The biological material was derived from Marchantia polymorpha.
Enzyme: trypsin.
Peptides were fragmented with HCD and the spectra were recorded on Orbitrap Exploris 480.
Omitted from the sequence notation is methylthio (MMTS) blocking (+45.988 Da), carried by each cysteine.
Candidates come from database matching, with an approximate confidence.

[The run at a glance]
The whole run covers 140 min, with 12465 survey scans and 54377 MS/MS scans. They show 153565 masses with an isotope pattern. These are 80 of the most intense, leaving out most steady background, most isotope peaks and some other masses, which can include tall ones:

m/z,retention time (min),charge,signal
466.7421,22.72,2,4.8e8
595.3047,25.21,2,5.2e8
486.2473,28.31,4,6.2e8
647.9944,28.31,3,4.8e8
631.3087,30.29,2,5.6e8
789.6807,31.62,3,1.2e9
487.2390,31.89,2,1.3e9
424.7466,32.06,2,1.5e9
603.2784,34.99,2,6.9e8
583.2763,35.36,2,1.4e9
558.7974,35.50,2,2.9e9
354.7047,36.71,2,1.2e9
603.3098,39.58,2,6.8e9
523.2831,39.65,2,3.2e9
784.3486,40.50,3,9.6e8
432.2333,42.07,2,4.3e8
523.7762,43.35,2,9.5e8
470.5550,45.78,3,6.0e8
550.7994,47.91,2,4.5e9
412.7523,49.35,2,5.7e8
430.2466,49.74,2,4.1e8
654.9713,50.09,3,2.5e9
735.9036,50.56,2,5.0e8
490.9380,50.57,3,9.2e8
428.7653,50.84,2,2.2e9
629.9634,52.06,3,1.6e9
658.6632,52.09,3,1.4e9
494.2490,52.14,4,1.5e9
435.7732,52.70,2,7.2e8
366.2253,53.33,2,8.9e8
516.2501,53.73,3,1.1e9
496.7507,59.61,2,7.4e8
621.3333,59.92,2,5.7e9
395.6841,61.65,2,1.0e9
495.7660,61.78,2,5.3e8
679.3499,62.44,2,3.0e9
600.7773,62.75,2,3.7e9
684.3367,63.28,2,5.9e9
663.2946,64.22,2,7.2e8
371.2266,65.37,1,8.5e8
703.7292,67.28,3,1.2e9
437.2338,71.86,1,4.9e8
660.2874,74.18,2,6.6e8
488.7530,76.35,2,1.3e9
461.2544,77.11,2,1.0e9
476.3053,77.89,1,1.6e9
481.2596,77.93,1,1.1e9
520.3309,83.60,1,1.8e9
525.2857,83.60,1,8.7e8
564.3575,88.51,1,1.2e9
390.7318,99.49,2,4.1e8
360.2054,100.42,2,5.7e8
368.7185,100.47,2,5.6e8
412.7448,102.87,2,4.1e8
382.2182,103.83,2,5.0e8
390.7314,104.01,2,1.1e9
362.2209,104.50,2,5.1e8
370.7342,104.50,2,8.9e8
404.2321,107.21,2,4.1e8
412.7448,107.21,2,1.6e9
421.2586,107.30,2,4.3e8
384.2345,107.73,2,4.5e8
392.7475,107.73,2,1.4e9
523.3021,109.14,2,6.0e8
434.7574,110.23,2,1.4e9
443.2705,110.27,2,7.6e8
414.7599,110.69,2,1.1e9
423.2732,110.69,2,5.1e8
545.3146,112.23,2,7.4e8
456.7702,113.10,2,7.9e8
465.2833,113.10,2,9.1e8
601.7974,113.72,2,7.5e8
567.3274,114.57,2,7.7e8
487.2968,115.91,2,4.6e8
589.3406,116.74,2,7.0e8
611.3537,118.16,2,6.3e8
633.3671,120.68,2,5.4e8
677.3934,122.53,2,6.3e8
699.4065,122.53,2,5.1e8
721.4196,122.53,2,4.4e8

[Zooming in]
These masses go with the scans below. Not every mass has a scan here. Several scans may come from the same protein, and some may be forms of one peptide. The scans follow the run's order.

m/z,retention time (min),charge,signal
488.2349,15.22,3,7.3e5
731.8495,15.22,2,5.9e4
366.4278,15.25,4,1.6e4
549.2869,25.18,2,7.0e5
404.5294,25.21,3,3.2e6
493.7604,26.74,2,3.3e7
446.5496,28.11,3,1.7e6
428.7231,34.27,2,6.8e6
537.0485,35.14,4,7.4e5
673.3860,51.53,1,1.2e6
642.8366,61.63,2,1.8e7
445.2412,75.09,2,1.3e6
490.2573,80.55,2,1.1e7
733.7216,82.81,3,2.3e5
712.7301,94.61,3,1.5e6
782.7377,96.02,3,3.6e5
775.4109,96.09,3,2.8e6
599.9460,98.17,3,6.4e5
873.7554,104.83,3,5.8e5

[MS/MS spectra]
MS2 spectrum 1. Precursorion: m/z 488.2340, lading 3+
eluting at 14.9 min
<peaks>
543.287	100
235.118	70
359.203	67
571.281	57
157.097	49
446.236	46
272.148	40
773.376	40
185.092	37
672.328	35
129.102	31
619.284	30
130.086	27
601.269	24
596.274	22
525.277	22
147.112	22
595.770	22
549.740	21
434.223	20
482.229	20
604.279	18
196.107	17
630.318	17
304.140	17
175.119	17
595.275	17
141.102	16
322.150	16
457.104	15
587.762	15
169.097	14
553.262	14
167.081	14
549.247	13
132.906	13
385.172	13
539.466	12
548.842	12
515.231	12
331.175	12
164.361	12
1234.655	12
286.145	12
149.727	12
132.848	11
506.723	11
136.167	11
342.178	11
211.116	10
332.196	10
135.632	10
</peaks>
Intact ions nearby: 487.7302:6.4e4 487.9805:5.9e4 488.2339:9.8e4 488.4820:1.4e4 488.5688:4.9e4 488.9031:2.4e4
Candidate sequences:
1. HPSPAEATTHESAK 99%
Protein: C2H2-type domain-containing protein (AXG93_93s1050, A0A176WS62)
What each peak is:
235.118	b2
571.281	y5
773.376	y7
672.328	y6
129.102	y1-H2O
619.284	b6
130.086	y1-NH3
601.269	b6-H2O
147.112	y1
434.223	y4
482.229	precursor-H2O 3+
304.140	b3-H2O
322.150	b3
553.262	int PSPAEA
385.172	int SPAE
286.145	y5 2+

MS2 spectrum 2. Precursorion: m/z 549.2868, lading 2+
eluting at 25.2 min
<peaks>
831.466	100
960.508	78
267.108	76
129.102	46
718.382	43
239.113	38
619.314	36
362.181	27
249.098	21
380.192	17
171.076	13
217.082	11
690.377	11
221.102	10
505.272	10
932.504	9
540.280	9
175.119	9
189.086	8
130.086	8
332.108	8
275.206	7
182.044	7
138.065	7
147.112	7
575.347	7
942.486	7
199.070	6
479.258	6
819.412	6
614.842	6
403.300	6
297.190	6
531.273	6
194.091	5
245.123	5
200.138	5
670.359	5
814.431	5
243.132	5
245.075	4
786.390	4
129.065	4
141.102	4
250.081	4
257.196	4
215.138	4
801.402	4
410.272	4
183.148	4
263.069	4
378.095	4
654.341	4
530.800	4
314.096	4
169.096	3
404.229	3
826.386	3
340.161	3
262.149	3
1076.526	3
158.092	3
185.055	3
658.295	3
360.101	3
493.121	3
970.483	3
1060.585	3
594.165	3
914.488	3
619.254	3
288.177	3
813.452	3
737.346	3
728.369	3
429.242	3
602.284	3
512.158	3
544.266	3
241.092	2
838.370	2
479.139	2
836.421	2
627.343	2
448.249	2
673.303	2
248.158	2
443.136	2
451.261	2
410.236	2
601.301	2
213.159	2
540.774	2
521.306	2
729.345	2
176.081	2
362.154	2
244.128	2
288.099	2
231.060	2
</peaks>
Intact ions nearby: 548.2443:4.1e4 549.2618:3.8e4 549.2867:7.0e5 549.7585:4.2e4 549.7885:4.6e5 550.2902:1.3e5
Candidate sequences:
1. HELVNGSVSR 99%
Protein: C2H2-type domain-containing protein (AXG93_93s1050, A0A176WS62)
What each peak is:
831.466	y8
960.508	y9
267.108	b2
718.382	y7
239.113	a2
619.314	y6
362.181	b3-H2O
249.098	b2-H2O
380.192	b3
505.272	y5
540.280	precursor-H2O 2+
175.119	y1
479.258	b4
245.123	y2-NH3
243.132	int EL
215.138	int EL-CO
262.149	y2
158.092	y1-NH3
813.452	y8-H2O
602.284	y6-NH3
836.421	b8
448.249	y4
451.261	a4
601.301	y6-H2O
213.159	int LV
540.774	precursor-NH3 2+
244.128	int GSV

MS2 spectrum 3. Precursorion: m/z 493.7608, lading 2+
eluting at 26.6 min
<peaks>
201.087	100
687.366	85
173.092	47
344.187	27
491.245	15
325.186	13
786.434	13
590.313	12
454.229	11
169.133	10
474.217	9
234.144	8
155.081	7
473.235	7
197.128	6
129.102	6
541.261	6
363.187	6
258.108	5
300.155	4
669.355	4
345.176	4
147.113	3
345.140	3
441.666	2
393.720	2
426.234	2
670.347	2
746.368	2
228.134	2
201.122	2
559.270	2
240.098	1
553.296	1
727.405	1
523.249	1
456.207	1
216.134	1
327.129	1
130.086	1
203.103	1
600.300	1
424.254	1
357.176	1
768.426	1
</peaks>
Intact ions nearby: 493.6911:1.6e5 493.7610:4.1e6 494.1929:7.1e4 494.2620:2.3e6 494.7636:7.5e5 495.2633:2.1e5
Candidate sequences:
1. AEVPVQESK 99%
Protein: C2H2-type domain-containing protein (AXG93_93s1050, A0A176WS62)
What each peak is:
201.087	b2
687.366	y6
173.092	a2
344.187	y6 2+
491.245	y4
325.186	int PVQ
786.434	y7
590.313	y5
454.229	int PVQE
169.133	int VP-CO
474.217	y4-NH3
234.144	y2
473.235	y4-H2O
197.128	int VP
129.102	y1-H2O
541.261	int PVQES
363.187	y3
258.108	int QE
300.155	b3
669.355	y6-H2O
345.176	y3-H2O
147.113	y1
345.140	int QES
393.720	y7 2+
228.134	int VQ
240.098	int QE-H2O
216.134	y2-H2O
327.129	int QES-H2O
130.086	y1-NH3
424.254	int VPVQ
357.176	int VQE
768.426	y7-H2O

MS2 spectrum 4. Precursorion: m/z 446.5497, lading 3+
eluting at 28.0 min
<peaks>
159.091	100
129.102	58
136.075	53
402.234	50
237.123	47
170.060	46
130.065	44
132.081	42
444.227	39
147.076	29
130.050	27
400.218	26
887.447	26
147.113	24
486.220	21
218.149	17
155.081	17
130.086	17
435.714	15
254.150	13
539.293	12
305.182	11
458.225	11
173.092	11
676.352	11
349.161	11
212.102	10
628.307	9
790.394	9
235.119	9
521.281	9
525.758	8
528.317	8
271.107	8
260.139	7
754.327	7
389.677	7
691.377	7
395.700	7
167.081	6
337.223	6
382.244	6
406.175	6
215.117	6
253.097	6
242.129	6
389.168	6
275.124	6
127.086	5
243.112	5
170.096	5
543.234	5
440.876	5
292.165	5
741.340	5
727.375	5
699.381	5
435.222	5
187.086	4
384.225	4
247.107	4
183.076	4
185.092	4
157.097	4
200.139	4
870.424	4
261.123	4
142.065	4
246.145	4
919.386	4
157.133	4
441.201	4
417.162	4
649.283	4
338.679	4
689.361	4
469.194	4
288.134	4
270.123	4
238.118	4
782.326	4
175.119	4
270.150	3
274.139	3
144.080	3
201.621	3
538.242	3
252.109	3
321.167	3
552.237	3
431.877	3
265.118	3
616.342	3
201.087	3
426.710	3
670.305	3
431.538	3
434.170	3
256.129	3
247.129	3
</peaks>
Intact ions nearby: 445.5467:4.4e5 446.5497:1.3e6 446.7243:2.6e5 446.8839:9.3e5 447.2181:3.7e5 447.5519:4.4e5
Candidate sequences:
1. WTYPNHHPSAK 99%
Protein: C2H2-type domain-containing protein (AXG93_93s1050, A0A176WS62)
What each peak is:
159.091	imm W
129.102	y1-H2O
136.075	imm Y
402.234	y4
237.123	int TY-CO
444.227	y8 2+
887.447	y8
147.113	y1
486.220	int PNHH
218.149	y2
130.086	y1-NH3
435.714	y8-NH3 2+
539.293	y5
305.182	y3
676.352	y6
349.161	int PNH
212.102	int PN
790.394	y7
235.119	int HP
521.281	y5-H2O
525.758	y9 2+
260.139	a2
395.700	y7 2+
167.081	int PS-H2O
389.168	int NHH
275.124	int HH
440.876	precursor-NH3 3+
435.222	y8-H2O 2+
384.225	y4-H2O
247.107	int TY-H2O
185.092	int PS
157.097	int PS-CO
200.139	y2-H2O
870.424	y8-NH3
261.123	int YP
919.386	b7-NH3
338.679	y6 2+
288.134	b2
270.123	b2-H2O
238.118	int PSA-H2O
782.326	b6-NH3
270.150	y5 2+
201.621	y4 2+
252.109	int NH
552.237	b9-NH3 2+
265.118	int TY
670.305	int PNHHPS
256.129	int PSA
247.129	int HH-CO

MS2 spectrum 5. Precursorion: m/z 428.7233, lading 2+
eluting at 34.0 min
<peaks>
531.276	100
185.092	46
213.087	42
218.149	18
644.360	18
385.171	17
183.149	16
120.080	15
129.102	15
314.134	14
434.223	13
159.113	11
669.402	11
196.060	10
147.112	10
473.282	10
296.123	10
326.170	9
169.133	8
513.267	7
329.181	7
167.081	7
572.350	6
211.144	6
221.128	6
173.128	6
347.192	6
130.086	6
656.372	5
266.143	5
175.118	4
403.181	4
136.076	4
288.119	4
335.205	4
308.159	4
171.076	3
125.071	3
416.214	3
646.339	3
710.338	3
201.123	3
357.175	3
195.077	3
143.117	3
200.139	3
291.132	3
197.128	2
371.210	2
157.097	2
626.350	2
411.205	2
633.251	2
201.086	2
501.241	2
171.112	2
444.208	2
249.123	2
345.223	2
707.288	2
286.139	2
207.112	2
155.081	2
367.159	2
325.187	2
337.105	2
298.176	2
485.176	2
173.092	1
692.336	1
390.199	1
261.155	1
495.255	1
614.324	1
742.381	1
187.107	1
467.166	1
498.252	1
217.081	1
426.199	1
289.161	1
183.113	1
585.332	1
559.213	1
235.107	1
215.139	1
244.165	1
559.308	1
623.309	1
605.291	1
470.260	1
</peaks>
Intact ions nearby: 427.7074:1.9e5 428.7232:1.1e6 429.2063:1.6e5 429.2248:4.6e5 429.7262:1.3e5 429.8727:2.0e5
Candidate sequences:
1. DPLPSEAK 99%
Protein: C2H2-type domain-containing protein (AXG93_93s1050, A0A176WS62)
What each peak is:
531.276	y5
185.092	a2
213.087	b2
218.149	y2
644.360	y6
385.171	int PSEA
183.149	int PL-CO
129.102	y1-H2O
314.134	int PSE
434.223	y4
147.112	y1
296.123	int PSE-H2O
326.170	b3
513.267	y5-H2O
329.181	y3-H2O
211.144	int PL
347.192	y3
130.086	y1-NH3
266.143	y5 2+
288.119	int SEA
308.159	b3-H2O
416.214	y4-H2O
710.338	b7
201.123	y2-NH3
195.077	b2-H2O
200.139	y2-H2O
371.210	y7 2+
626.350	y6-H2O
201.086	int EA
298.176	a3
173.092	int EA-CO
217.081	int SE

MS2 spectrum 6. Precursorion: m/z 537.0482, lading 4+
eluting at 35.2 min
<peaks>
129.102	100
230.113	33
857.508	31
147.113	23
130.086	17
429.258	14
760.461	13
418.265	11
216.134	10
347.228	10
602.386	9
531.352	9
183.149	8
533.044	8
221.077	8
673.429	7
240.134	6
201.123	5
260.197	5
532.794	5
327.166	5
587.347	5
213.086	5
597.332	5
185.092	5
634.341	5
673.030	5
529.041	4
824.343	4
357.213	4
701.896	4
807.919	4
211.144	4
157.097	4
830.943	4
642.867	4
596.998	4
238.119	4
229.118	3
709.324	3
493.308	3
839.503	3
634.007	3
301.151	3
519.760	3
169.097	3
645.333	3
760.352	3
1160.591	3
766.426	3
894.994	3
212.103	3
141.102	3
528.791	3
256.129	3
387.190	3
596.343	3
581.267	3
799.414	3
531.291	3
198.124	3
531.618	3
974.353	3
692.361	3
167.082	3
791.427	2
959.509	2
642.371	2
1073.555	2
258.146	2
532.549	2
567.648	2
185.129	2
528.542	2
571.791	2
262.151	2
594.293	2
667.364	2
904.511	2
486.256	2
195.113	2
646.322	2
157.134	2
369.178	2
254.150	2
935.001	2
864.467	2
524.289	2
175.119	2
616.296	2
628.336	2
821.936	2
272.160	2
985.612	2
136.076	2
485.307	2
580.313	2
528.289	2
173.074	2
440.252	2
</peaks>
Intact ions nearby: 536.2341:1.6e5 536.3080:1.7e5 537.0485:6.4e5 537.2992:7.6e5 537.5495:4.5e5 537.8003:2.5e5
Candidate sequences:
1. KVEKEETQTSKPSAALASLK 99%
Protein: C2H2-type domain-containing protein (AXG93_93s1050, A0A176WS62)
What each peak is:
129.102	y1-H2O
230.113	int TQ
857.508	y9
147.113	y1
130.086	y1-NH3
429.258	y9 2+
760.461	y8
418.265	y4
216.134	int SK
347.228	y3
602.386	y6
531.352	y5
533.044	precursor-NH3 4+ M+1
673.429	y7
240.134	int EK-H2O
201.123	y4-NH3 2+
260.197	y2
532.794	precursor-NH3 4+
327.166	int PSAA
587.347	y12 2+
597.332	b5-NH3
185.092	int PS
673.030	y19 3+
357.213	b3
701.896	y14 2+
807.919	b15 2+
211.144	b2-NH3
157.097	int PS-CO
830.943	y16 2+
642.867	y13-NH3 2+
596.998	y17 3+
238.119	int PSA-H2O
229.118	int VE
493.308	y10 2+
839.503	y9-H2O
1160.591	b10
766.426	y15 2+
894.994	y17 2+
212.103	int TQ-H2O
256.129	int PSA
387.190	int EKE
596.343	b5-H2O
799.414	b15-NH3 2+
198.124	int SK-H2O
167.082	int PS-H2O
959.509	y18 2+
642.371	y13-H2O 2+
1073.555	b9
258.146	int EK
532.549	precursor-H2O 4+
185.129	int AL
571.791	b10-H2O 2+
486.256	int VEKE
157.134	int AL-CO
369.178	int EKE-H2O
254.150	int LAS-H2O
935.001	b18-NH3 2+
864.467	b16 2+
821.936	y16-H2O 2+
272.160	int LAS
985.612	y10
485.307	b4
440.252	int PSAAL

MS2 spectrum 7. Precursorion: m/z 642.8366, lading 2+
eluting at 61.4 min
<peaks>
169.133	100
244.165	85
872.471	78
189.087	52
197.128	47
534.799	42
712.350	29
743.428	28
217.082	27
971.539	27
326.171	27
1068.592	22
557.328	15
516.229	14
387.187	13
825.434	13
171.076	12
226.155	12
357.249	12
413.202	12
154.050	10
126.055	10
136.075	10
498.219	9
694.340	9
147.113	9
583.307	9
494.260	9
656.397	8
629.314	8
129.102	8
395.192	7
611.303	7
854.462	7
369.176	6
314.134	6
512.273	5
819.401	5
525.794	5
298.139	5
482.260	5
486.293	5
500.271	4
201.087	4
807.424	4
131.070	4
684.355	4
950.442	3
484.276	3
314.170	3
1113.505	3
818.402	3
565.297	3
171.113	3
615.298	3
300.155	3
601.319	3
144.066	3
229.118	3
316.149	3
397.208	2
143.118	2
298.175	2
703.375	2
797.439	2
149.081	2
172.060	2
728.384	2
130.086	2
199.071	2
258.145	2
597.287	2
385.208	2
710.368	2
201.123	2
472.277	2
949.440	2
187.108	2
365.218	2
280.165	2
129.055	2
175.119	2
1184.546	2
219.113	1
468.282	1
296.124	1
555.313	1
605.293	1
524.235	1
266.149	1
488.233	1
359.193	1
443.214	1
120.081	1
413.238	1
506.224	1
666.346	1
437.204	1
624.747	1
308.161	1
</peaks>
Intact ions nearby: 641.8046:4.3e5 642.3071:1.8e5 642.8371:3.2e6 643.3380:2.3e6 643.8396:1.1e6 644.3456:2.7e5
Candidate sequences:
1. SEPVESVAEIPK 99%
Protein: C2H2-type domain-containing protein (AXG93_93s1050, A0A176WS62)
What each peak is:
169.133	int PV-CO
244.165	y2
872.471	y8
189.087	a2
197.128	int PV
534.799	y10 2+
743.428	y7
217.082	b2
971.539	y9
326.171	int EPV
1068.592	y10
557.328	y5
387.187	int ESVA
226.155	y2-H2O
357.249	y3
413.202	b4
147.113	y1
583.307	int PVESVA
656.397	y6
129.102	y1-H2O
395.192	b4-H2O
854.462	y8-H2O
314.134	b3
512.273	int PVESV
525.794	y10-H2O 2+
298.139	int VES-H2O
486.293	y4
201.087	int AE
314.170	int AEI
171.113	int VA
300.155	int VAE
229.118	int VE
316.149	int VES
143.118	int VA-CO
130.086	y1-NH3
199.071	b2-H2O
258.145	int SVA
385.208	a4
201.123	int VE-CO
187.108	int SV
468.282	y4-H2O
296.124	b3-H2O
524.235	b5-H2O
413.238	int VAEI
308.161	int EPV-H2O

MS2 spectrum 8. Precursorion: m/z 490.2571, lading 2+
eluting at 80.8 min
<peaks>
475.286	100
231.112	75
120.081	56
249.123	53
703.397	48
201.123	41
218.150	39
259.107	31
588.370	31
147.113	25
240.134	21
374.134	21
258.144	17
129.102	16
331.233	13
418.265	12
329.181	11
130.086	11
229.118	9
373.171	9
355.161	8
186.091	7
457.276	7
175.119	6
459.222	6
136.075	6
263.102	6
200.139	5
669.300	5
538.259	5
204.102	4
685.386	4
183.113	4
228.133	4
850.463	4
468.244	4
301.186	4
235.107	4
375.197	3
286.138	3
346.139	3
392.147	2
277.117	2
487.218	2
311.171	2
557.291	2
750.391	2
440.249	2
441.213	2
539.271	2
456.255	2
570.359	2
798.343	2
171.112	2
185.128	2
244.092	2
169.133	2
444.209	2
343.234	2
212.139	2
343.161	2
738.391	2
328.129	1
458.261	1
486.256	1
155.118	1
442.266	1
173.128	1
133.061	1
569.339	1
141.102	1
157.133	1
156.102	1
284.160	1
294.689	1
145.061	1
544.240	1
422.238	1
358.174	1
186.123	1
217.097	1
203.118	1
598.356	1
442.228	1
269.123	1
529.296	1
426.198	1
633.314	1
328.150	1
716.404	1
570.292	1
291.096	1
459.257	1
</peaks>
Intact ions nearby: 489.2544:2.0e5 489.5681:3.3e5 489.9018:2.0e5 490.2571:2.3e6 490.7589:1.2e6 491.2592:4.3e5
Candidate sequences:
1. EFDLGSLAK 50%
2. EFDIGSLAK 50%
Protein: C2H2-type domain-containing protein (AXG93_93s1050, A0A176WS62)
What each peak is, assuming the first:
475.286	y5
120.081	imm F
249.123	a2
703.397	y7
201.123	y2-NH3
218.150	y2
259.107	b2-H2O
588.370	y6
147.113	y1
240.134	int LGS-H2O
374.134	b3-H2O
258.144	int LGS
129.102	y1-H2O
331.233	y3
418.265	y4
329.181	int GSLA
130.086	y1-NH3
229.118	int DL
373.171	int DLGS
457.276	y5-H2O
263.102	int FD
200.139	y2-H2O
685.386	y7-H2O
850.463	y8
235.107	int FD-CO
286.138	int DLG
392.147	b3
277.117	b2
487.218	b4-H2O
570.359	y6-H2O
171.112	int LG
185.128	int LA
458.261	y5-NH3
157.133	int LA-CO
294.689	y6 2+
145.061	int GS
544.240	b5-H2O

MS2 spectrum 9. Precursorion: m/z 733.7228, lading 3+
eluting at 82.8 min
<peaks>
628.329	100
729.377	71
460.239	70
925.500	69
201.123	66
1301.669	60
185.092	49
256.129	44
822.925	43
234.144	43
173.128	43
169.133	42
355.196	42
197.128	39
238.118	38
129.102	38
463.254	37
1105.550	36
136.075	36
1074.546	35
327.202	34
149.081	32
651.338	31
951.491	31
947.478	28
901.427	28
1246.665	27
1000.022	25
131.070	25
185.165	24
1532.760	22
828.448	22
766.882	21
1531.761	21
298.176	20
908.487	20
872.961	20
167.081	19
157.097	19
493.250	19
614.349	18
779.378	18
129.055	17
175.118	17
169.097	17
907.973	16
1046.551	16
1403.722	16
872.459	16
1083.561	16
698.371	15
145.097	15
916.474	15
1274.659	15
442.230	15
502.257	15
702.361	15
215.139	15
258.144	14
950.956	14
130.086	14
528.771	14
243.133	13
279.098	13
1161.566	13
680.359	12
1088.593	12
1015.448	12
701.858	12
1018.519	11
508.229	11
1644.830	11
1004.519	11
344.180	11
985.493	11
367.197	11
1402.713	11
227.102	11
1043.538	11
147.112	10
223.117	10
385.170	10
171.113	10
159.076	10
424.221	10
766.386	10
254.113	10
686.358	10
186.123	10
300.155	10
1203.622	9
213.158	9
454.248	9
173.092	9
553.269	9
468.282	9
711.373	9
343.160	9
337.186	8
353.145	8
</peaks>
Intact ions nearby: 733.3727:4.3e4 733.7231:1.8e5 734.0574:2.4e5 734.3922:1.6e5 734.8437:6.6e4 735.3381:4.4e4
Candidate sequences: none found

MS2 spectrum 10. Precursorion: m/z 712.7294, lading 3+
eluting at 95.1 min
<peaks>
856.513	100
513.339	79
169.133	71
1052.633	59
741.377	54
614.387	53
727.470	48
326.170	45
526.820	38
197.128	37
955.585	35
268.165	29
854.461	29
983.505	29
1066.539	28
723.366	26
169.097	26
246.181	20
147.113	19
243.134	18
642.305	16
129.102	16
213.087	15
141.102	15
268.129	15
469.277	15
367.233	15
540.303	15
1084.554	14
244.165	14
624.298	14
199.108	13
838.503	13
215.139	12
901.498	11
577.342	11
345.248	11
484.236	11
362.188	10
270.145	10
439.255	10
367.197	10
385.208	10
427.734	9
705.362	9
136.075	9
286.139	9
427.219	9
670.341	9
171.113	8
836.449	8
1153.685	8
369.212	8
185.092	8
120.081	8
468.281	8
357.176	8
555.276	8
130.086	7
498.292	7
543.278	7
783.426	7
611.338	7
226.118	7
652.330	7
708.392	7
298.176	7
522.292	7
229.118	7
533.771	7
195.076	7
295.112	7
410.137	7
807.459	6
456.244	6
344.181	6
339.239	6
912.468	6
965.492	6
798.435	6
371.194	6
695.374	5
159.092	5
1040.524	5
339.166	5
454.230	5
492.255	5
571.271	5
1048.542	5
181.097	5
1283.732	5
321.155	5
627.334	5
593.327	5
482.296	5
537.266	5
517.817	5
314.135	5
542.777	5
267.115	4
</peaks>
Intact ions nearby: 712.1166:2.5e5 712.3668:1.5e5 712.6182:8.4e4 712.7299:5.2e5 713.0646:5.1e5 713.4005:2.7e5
Candidate sequences:
1. APTSPTSVIETPVEITPAVVK 95%
Protein: C2H2-type domain-containing protein (AXG93_93s1050, A0A176WS62)
What each peak is:
856.513	y8
513.339	y5
169.133	int PV-CO
1052.633	y10
741.377	b8
614.387	y6
727.470	y7
526.820	y10 2+
197.128	int PV
955.585	y9
268.165	int PAV
854.461	b9
983.505	b10
1066.539	b11-H2O
723.366	b8-H2O
169.097	b2
246.181	y2
147.113	y1
243.134	int IE
642.305	b7
129.102	y1-H2O
141.102	a2
268.129	int PTS-H2O
367.233	int PAVV
1084.554	b11
624.298	b7-H2O
199.108	int PT
838.503	y8-H2O
215.139	int IT
577.342	y11 2+
345.248	y3
484.236	int PTSPT
270.145	b3
439.255	int PVEI
385.208	int PTSV
286.139	int PTS
171.113	int AV
836.449	b9-H2O
1153.685	y11
369.212	int TPAV
185.092	int SP
357.176	b4
555.276	b6
130.086	y1-NH3
498.292	int PTSVI
298.176	int TPV
229.118	int VE
344.181	int IET
965.492	b10-H2O
339.166	b4-H2O
454.230	b5
571.271	int PTSPTS
181.097	int PT-H2O
627.334	int PTSVIE
537.266	b6-H2O
517.817	y10-H2O 2+
Likely co-fragmented peptide: LPDTLPVASHVQMGELETQESIPQPK [z=4] - y2 244.165, b3 326.170, b4 427.219, y4 469.277, b5 540.303, y7 798.435, b8 807.459

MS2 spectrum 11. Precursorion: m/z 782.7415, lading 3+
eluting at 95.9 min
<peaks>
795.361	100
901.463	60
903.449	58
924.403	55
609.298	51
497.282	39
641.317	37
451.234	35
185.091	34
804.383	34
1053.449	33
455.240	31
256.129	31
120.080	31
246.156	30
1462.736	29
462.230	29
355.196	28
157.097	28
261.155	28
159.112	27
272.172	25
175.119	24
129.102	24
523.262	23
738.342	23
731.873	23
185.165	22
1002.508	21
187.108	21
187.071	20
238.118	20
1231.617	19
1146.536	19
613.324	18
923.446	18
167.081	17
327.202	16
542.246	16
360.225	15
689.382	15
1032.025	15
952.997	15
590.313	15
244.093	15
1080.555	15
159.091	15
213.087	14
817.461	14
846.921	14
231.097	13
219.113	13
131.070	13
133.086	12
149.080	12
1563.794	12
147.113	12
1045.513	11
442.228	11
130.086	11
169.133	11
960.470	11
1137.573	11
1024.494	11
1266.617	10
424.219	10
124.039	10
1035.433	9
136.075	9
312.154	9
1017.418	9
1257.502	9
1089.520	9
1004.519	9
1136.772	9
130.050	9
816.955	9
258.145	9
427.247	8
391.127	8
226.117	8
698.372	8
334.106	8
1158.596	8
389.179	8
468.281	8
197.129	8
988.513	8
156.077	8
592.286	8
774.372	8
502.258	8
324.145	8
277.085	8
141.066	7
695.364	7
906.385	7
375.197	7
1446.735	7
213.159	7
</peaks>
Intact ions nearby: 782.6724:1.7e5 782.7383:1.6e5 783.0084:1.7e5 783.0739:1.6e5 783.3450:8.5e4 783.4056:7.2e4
Candidate sequences:
1. VSPSAVIETPVEITPDVTEVNK with a sodium ion in place of a proton (+21.982 Da) (unlocalised) 90%
Protein: C2H2-type domain-containing protein (AXG93_93s1050, A0A176WS62)
What each peak is:
903.449	y16 2+
256.129	int PSA
1462.736	y13
462.230	y8 2+
355.196	int PSAV
261.155	y2
159.112	a2
129.102	y1-H2O
731.873	y13 2+
187.108	b2
238.118	int PSA-H2O
923.446	y8
360.225	y3
689.382	y6
1032.025	y19 2+
952.997	y17 2+
590.313	y5
1080.555	y20 2+
846.921	y15 2+
1563.794	y14
147.113	y1
442.228	b5
130.086	y1-NH3
1137.573	y10
1024.494	y9
1266.617	y11
424.219	b5-H2O
258.145	int SAV
468.281	int PSAVI
988.513	y18 2+

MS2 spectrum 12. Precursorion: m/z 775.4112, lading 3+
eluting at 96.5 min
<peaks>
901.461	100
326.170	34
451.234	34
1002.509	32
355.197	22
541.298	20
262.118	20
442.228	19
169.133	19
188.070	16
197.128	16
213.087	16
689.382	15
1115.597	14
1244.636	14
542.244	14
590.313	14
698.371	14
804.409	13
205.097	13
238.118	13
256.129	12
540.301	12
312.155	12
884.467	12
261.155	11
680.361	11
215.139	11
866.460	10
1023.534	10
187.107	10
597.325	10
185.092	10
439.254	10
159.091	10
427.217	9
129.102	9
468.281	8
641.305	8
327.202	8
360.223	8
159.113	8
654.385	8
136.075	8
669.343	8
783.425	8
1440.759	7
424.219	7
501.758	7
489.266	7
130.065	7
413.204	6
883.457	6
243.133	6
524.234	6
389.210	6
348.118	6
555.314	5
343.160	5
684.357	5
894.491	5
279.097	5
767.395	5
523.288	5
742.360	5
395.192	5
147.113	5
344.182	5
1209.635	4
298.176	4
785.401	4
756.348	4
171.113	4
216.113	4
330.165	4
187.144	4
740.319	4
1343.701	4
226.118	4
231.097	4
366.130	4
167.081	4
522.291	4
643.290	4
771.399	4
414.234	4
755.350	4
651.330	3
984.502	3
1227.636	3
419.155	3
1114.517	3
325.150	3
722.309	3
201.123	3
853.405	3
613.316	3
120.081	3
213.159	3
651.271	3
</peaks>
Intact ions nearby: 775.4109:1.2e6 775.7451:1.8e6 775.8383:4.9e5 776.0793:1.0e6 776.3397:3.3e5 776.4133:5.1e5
Against scan 11, this peptide measures about 21.99 Da lighter. Shared peaks include that scan's b2, b5, y1, y2, y3, y5 and y6. Moved by the same mass, divided by the ion's charge: scan 11's y8 to 901.461, y8 2+ to 451.234, y9 to 1002.509, y10 to 1115.597, y11 to 1244.636.
Candidate sequences:
1. VSPSAVIETPVEITPDVTEVNK 99%
Protein: C2H2-type domain-containing protein (AXG93_93s1050, A0A176WS62)
What each peak is:
901.461	y8
326.170	int PVE
451.234	y8 2+
1002.509	y9
355.197	int PSAV
541.298	b6
442.228	b5
169.133	int PV-CO
197.128	int PV
213.087	int PD
689.382	y6
1115.597	y10
1244.636	y11
542.244	int PDVTE
590.313	y5
804.409	y7
238.118	int PSA-H2O
256.129	int PSA
540.301	int PVEIT
312.155	int PDV
884.467	b9
261.155	y2
215.139	int IT
866.460	b9-H2O
187.107	b2
597.325	int PSAVIE
185.092	int SP
439.254	int PVEI
427.217	int ETPV
129.102	y1-H2O
468.281	int PSAVI
360.223	y3
159.113	a2
654.385	b7
783.425	b8
1440.759	y13
424.219	b5-H2O
501.758	y9 2+
489.266	y4
413.204	int TPDV
883.457	y8-H2O
243.133	int IE
343.160	int EVN
523.288	b6-H2O
147.113	y1
344.182	int IET
1209.635	b12
298.176	int TPV
171.113	int AV
330.165	int VTE
187.144	int IT-CO
1343.701	y12
231.097	int ET
167.081	int SP-H2O
771.399	y14 2+
414.234	a5
984.502	y9-H2O
325.150	int EVN-H2O
201.123	int VT
213.159	int VI

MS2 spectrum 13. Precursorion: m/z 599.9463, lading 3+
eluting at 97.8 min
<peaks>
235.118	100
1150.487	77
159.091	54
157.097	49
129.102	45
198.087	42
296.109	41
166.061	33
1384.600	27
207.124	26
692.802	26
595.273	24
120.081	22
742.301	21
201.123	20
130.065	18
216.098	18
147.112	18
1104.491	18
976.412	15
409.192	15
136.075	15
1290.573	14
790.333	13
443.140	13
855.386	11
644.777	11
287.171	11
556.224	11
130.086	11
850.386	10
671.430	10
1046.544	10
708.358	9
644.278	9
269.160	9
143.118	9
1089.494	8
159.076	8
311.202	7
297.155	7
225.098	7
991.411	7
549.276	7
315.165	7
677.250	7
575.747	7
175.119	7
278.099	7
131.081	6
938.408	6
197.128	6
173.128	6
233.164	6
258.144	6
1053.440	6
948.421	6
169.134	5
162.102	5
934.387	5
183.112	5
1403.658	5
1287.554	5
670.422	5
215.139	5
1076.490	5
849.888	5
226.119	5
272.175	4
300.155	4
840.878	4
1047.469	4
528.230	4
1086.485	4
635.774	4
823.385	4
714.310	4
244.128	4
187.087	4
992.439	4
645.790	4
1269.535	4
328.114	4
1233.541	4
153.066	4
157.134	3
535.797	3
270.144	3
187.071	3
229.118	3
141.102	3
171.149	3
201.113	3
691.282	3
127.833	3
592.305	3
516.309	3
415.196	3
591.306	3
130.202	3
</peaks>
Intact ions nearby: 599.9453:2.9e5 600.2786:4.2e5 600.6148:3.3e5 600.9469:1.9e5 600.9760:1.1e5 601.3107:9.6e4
Candidate sequences:
1. VGSAVPHPDDDIWICK 99%
Protein: C2H2-type domain-containing protein (AXG93_93s1050, A0A176WS62)
What each peak is:
1150.487	y9
159.091	imm W
157.097	b2
129.102	a2
198.087	int GSA-H2O
296.109	y2
1384.600	y11
692.802	y11 2+
595.273	y4
742.301	int PDDDIW
216.098	int GSA
147.112	y1
409.192	y3
443.140	int PDDD
644.777	y10 2+ M+1
287.171	a4
556.224	int PDDDI
130.086	y1-NH3
850.386	y15 2+ M+1
708.358	y5
644.278	y10 2+
297.155	b4-H2O
315.165	b4
677.250	int PHPDDD
575.747	y9 2+
278.099	y2-H2O
938.408	y7
258.144	int SAV
1053.440	y8
1287.554	y10
849.888	y15 2+
226.119	b3-H2O
840.878	y15-H2O 2+
823.385	y6
244.128	b3
1269.535	y10-H2O
328.114	int PDD
415.196	int DIW

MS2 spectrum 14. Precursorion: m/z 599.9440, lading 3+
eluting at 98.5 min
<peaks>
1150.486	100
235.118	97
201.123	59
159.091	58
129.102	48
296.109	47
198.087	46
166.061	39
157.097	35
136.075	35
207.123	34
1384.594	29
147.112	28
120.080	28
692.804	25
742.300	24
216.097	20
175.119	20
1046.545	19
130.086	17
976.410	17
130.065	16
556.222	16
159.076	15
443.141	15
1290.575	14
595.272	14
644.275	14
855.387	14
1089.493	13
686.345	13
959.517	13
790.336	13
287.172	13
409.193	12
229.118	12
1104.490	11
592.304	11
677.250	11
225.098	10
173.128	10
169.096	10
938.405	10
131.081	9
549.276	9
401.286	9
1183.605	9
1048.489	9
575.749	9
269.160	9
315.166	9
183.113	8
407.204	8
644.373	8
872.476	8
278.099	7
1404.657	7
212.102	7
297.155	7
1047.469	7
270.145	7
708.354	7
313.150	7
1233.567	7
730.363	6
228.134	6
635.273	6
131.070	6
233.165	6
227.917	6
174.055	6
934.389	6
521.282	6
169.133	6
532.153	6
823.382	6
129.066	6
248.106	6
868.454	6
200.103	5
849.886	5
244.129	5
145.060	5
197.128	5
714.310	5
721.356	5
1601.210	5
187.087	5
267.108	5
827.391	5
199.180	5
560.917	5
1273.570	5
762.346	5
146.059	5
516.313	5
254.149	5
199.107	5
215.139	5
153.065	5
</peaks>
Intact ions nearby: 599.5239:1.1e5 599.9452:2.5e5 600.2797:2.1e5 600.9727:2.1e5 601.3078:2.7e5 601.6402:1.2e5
Same precursor as scan 13. Shared peaks include scan 13's y6, y7, y9, y9 2+, y10 2+, y11, y11 2+ and y15 2+.
Candidate sequences:
1. VGSAVPHPDDDIWICK 99%
Protein: C2H2-type domain-containing protein (AXG93_93s1050, A0A176WS62)
What each peak is:
1150.486	y9
159.091	imm W
129.102	a2
296.109	y2
198.087	int GSA-H2O
157.097	b2
1384.594	y11
147.112	y1
692.804	y11 2+
742.300	int PDDDIW
216.097	int GSA
130.086	y1-NH3
556.222	int PDDDI
443.141	int PDDD
595.272	y4
644.275	y10 2+
287.172	a4
409.193	y3
677.250	int PHPDDD
938.405	y7
575.749	y9 2+
315.166	b4
278.099	y2-H2O
297.155	b4-H2O
708.354	y5
635.273	y10-H2O 2+
823.382	y6
849.886	y15 2+
244.129	b3

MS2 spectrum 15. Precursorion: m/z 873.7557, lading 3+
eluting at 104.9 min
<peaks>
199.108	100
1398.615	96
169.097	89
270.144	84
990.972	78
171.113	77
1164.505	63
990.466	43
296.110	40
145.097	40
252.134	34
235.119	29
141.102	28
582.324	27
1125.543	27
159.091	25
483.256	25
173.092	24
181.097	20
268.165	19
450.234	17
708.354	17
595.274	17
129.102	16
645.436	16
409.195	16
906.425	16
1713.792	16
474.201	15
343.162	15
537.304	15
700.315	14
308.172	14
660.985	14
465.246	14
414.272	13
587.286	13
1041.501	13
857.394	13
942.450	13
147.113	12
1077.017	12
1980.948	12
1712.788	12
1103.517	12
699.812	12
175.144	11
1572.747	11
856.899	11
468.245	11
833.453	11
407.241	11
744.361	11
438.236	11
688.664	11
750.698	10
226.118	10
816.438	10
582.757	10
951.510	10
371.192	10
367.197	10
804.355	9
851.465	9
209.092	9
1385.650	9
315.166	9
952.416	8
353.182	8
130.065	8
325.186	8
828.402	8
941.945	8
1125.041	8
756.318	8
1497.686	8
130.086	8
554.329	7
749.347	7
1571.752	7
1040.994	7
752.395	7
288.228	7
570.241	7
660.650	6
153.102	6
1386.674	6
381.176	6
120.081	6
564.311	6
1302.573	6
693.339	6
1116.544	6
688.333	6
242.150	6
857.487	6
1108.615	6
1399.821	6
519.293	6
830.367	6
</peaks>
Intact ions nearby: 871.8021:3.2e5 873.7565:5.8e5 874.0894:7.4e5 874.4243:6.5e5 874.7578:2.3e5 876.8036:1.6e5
Candidate sequences:
1. TAPTPATPAVGSAVPHPDEDIWICK 99%
Protein: C2H2-type domain-containing protein (AXG93_93s1050, A0A176WS62)
What each peak is:
1398.615	y11
270.144	b3
990.972	y18 2+ M+1
1164.505	y9
990.466	y18 2+
296.110	y2
145.097	a2
252.134	b3-H2O
159.091	imm W
483.256	int PAVGSA
173.092	b2
268.165	int PAV
450.234	b5-H2O
708.354	y5
595.274	y4
129.102	y1-H2O
409.195	y3
906.425	y16 2+
1713.792	y15 M+1
537.304	int PATPAV
700.315	y11 2+ M+1
1041.501	y19 2+ M+1
857.394	y15 2+ M+1
942.450	y17 2+ M+1
147.113	y1
1712.788	y15
699.812	y11 2+
856.899	y15 2+
468.245	b5
438.236	int PATPA
582.757	y9 2+
371.192	b4
367.197	int APTP
315.166	int AVGS
353.182	b4-H2O
325.186	int PAVG
941.945	y17 2+
1125.041	y21 2+
756.318	int PDEDIW
1497.686	y12
130.086	y1-NH3
749.347	y12 2+
1040.994	y19 2+
570.241	int PDEDI
242.150	a3

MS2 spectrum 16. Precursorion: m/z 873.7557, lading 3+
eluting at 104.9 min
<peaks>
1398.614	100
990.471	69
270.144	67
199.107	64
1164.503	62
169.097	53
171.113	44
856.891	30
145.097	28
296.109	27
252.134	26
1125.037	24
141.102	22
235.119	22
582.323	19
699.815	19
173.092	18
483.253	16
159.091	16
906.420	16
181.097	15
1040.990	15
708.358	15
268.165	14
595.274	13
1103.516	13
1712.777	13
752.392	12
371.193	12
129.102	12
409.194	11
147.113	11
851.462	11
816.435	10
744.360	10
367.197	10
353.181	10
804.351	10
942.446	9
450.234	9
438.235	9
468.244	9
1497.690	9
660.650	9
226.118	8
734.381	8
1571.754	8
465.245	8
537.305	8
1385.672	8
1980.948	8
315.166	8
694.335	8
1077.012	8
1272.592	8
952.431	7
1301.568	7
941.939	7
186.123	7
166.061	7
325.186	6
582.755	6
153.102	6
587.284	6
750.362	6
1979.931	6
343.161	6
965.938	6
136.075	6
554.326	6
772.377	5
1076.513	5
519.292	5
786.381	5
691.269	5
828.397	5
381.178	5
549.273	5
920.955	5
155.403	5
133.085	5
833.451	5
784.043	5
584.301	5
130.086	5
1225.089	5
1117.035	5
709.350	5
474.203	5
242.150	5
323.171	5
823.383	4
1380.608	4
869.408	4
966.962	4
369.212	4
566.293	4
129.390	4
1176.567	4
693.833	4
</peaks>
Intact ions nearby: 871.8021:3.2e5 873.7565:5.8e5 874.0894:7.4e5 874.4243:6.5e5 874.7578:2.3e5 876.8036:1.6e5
Same precursor as scan 15 and at about the same time. Recurring here: that scan's y12, y15, y15 2+, y16 2+, y17 2+, y18 2+, y19 2+ and y21 2+.
Candidate sequences:
1. TAPTPATPAVGSAVPHPDEDIWICK 99%
Protein: C2H2-type domain-containing protein (AXG93_93s1050, A0A176WS62)
What each peak is:
1398.614	y11
990.471	y18 2+
270.144	b3
199.107	int PT
1164.503	y9
169.097	int AP
171.113	int AV
856.891	y15 2+
145.097	a2
296.109	y2
252.134	b3-H2O
1125.037	y21 2+
141.102	int AP-CO
235.119	int PH
699.815	y11 2+
173.092	b2
483.253	int PAVGSA
159.091	imm W
906.420	y16 2+
181.097	int PT-H2O
1040.990	y19 2+
708.358	y5
268.165	int PAV
595.274	y4
1712.777	y15
371.193	b4
129.102	y1-H2O
409.194	y3
147.113	y1
367.197	int APTP
353.181	b4-H2O
942.446	y17 2+ M+1
450.234	b5-H2O
438.235	int PATPA
468.244	b5
1497.690	y12
537.305	int PATPAV
1980.948	y18 M+1
315.166	int AVGS
1077.012	y20 2+ M+1
952.431	y7
1301.568	y10
941.939	y17 2+
325.186	int PAVG
582.755	y9 2+
1979.931	y18
1076.513	y20 2+
691.269	int PHPDED
784.043	y22 3+
130.086	y1-NH3
242.150	a3
823.383	y6
1380.608	y11-H2O
369.212	int TPAV

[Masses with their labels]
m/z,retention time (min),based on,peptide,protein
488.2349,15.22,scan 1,HPSPAEATTHESAK,C2H2-type domain-containing protein (A0A176WS62)
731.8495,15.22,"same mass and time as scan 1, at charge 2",HPSPAEATTHESAK,C2H2-type domain-containing protein (A0A176WS62)
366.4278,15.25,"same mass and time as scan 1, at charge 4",HPSPAEATTHESAK,C2H2-type domain-containing protein (A0A176WS62)
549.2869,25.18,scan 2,HELVNGSVSR,C2H2-type domain-containing protein (A0A176WS62)
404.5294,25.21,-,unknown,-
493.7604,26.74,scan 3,AEVPVQESK,C2H2-type domain-containing protein (A0A176WS62)
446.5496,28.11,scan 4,WTYPNHHPSAK,C2H2-type domain-containing protein (A0A176WS62)
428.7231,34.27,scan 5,DPLPSEAK,C2H2-type domain-containing protein (A0A176WS62)
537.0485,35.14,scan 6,KVEKEETQTSKPSAALASLK,C2H2-type domain-containing protein (A0A176WS62)
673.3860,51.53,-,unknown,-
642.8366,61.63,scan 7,SEPVESVAEIPK,C2H2-type domain-containing protein (A0A176WS62)
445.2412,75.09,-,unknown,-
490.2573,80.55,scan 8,EFDLGSLAK (I or L uncertain),C2H2-type domain-containing protein (A0A176WS62)
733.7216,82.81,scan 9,unknown,-
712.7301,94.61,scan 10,APTSPTSVIETPVEITPAVVK,C2H2-type domain-containing protein (A0A176WS62)
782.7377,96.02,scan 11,VSPSAVIETPVEITPDVTEVNK with a sodium ion in place of a proton (+21.982 Da) (unlocalised),C2H2-type domain-containing protein (A0A176WS62)
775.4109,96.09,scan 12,VSPSAVIETPVEITPDVTEVNK,C2H2-type domain-containing protein (A0A176WS62)
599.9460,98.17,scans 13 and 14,VGSAVPHPDDDIWICK,C2H2-type domain-containing protein (A0A176WS62)
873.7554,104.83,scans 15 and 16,TAPTPATPAVGSAVPHPDEDIWICK,C2H2-type domain-containing protein (A0A176WS62)

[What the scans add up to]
- Scans 1, 2, 3, 4, 5, 6, 7, 8, 10, 11, 12, 13, 14, 15 and 16: 12 peptides of C2H2-type domain-containing protein (AXG93_93s1050, A0A176WS62). These scans cover residues 143-153, 195-234, 251-275, 322-335, 350-357, 370-378, 401-436, 519-530 and 540-561 of its 1338 residues.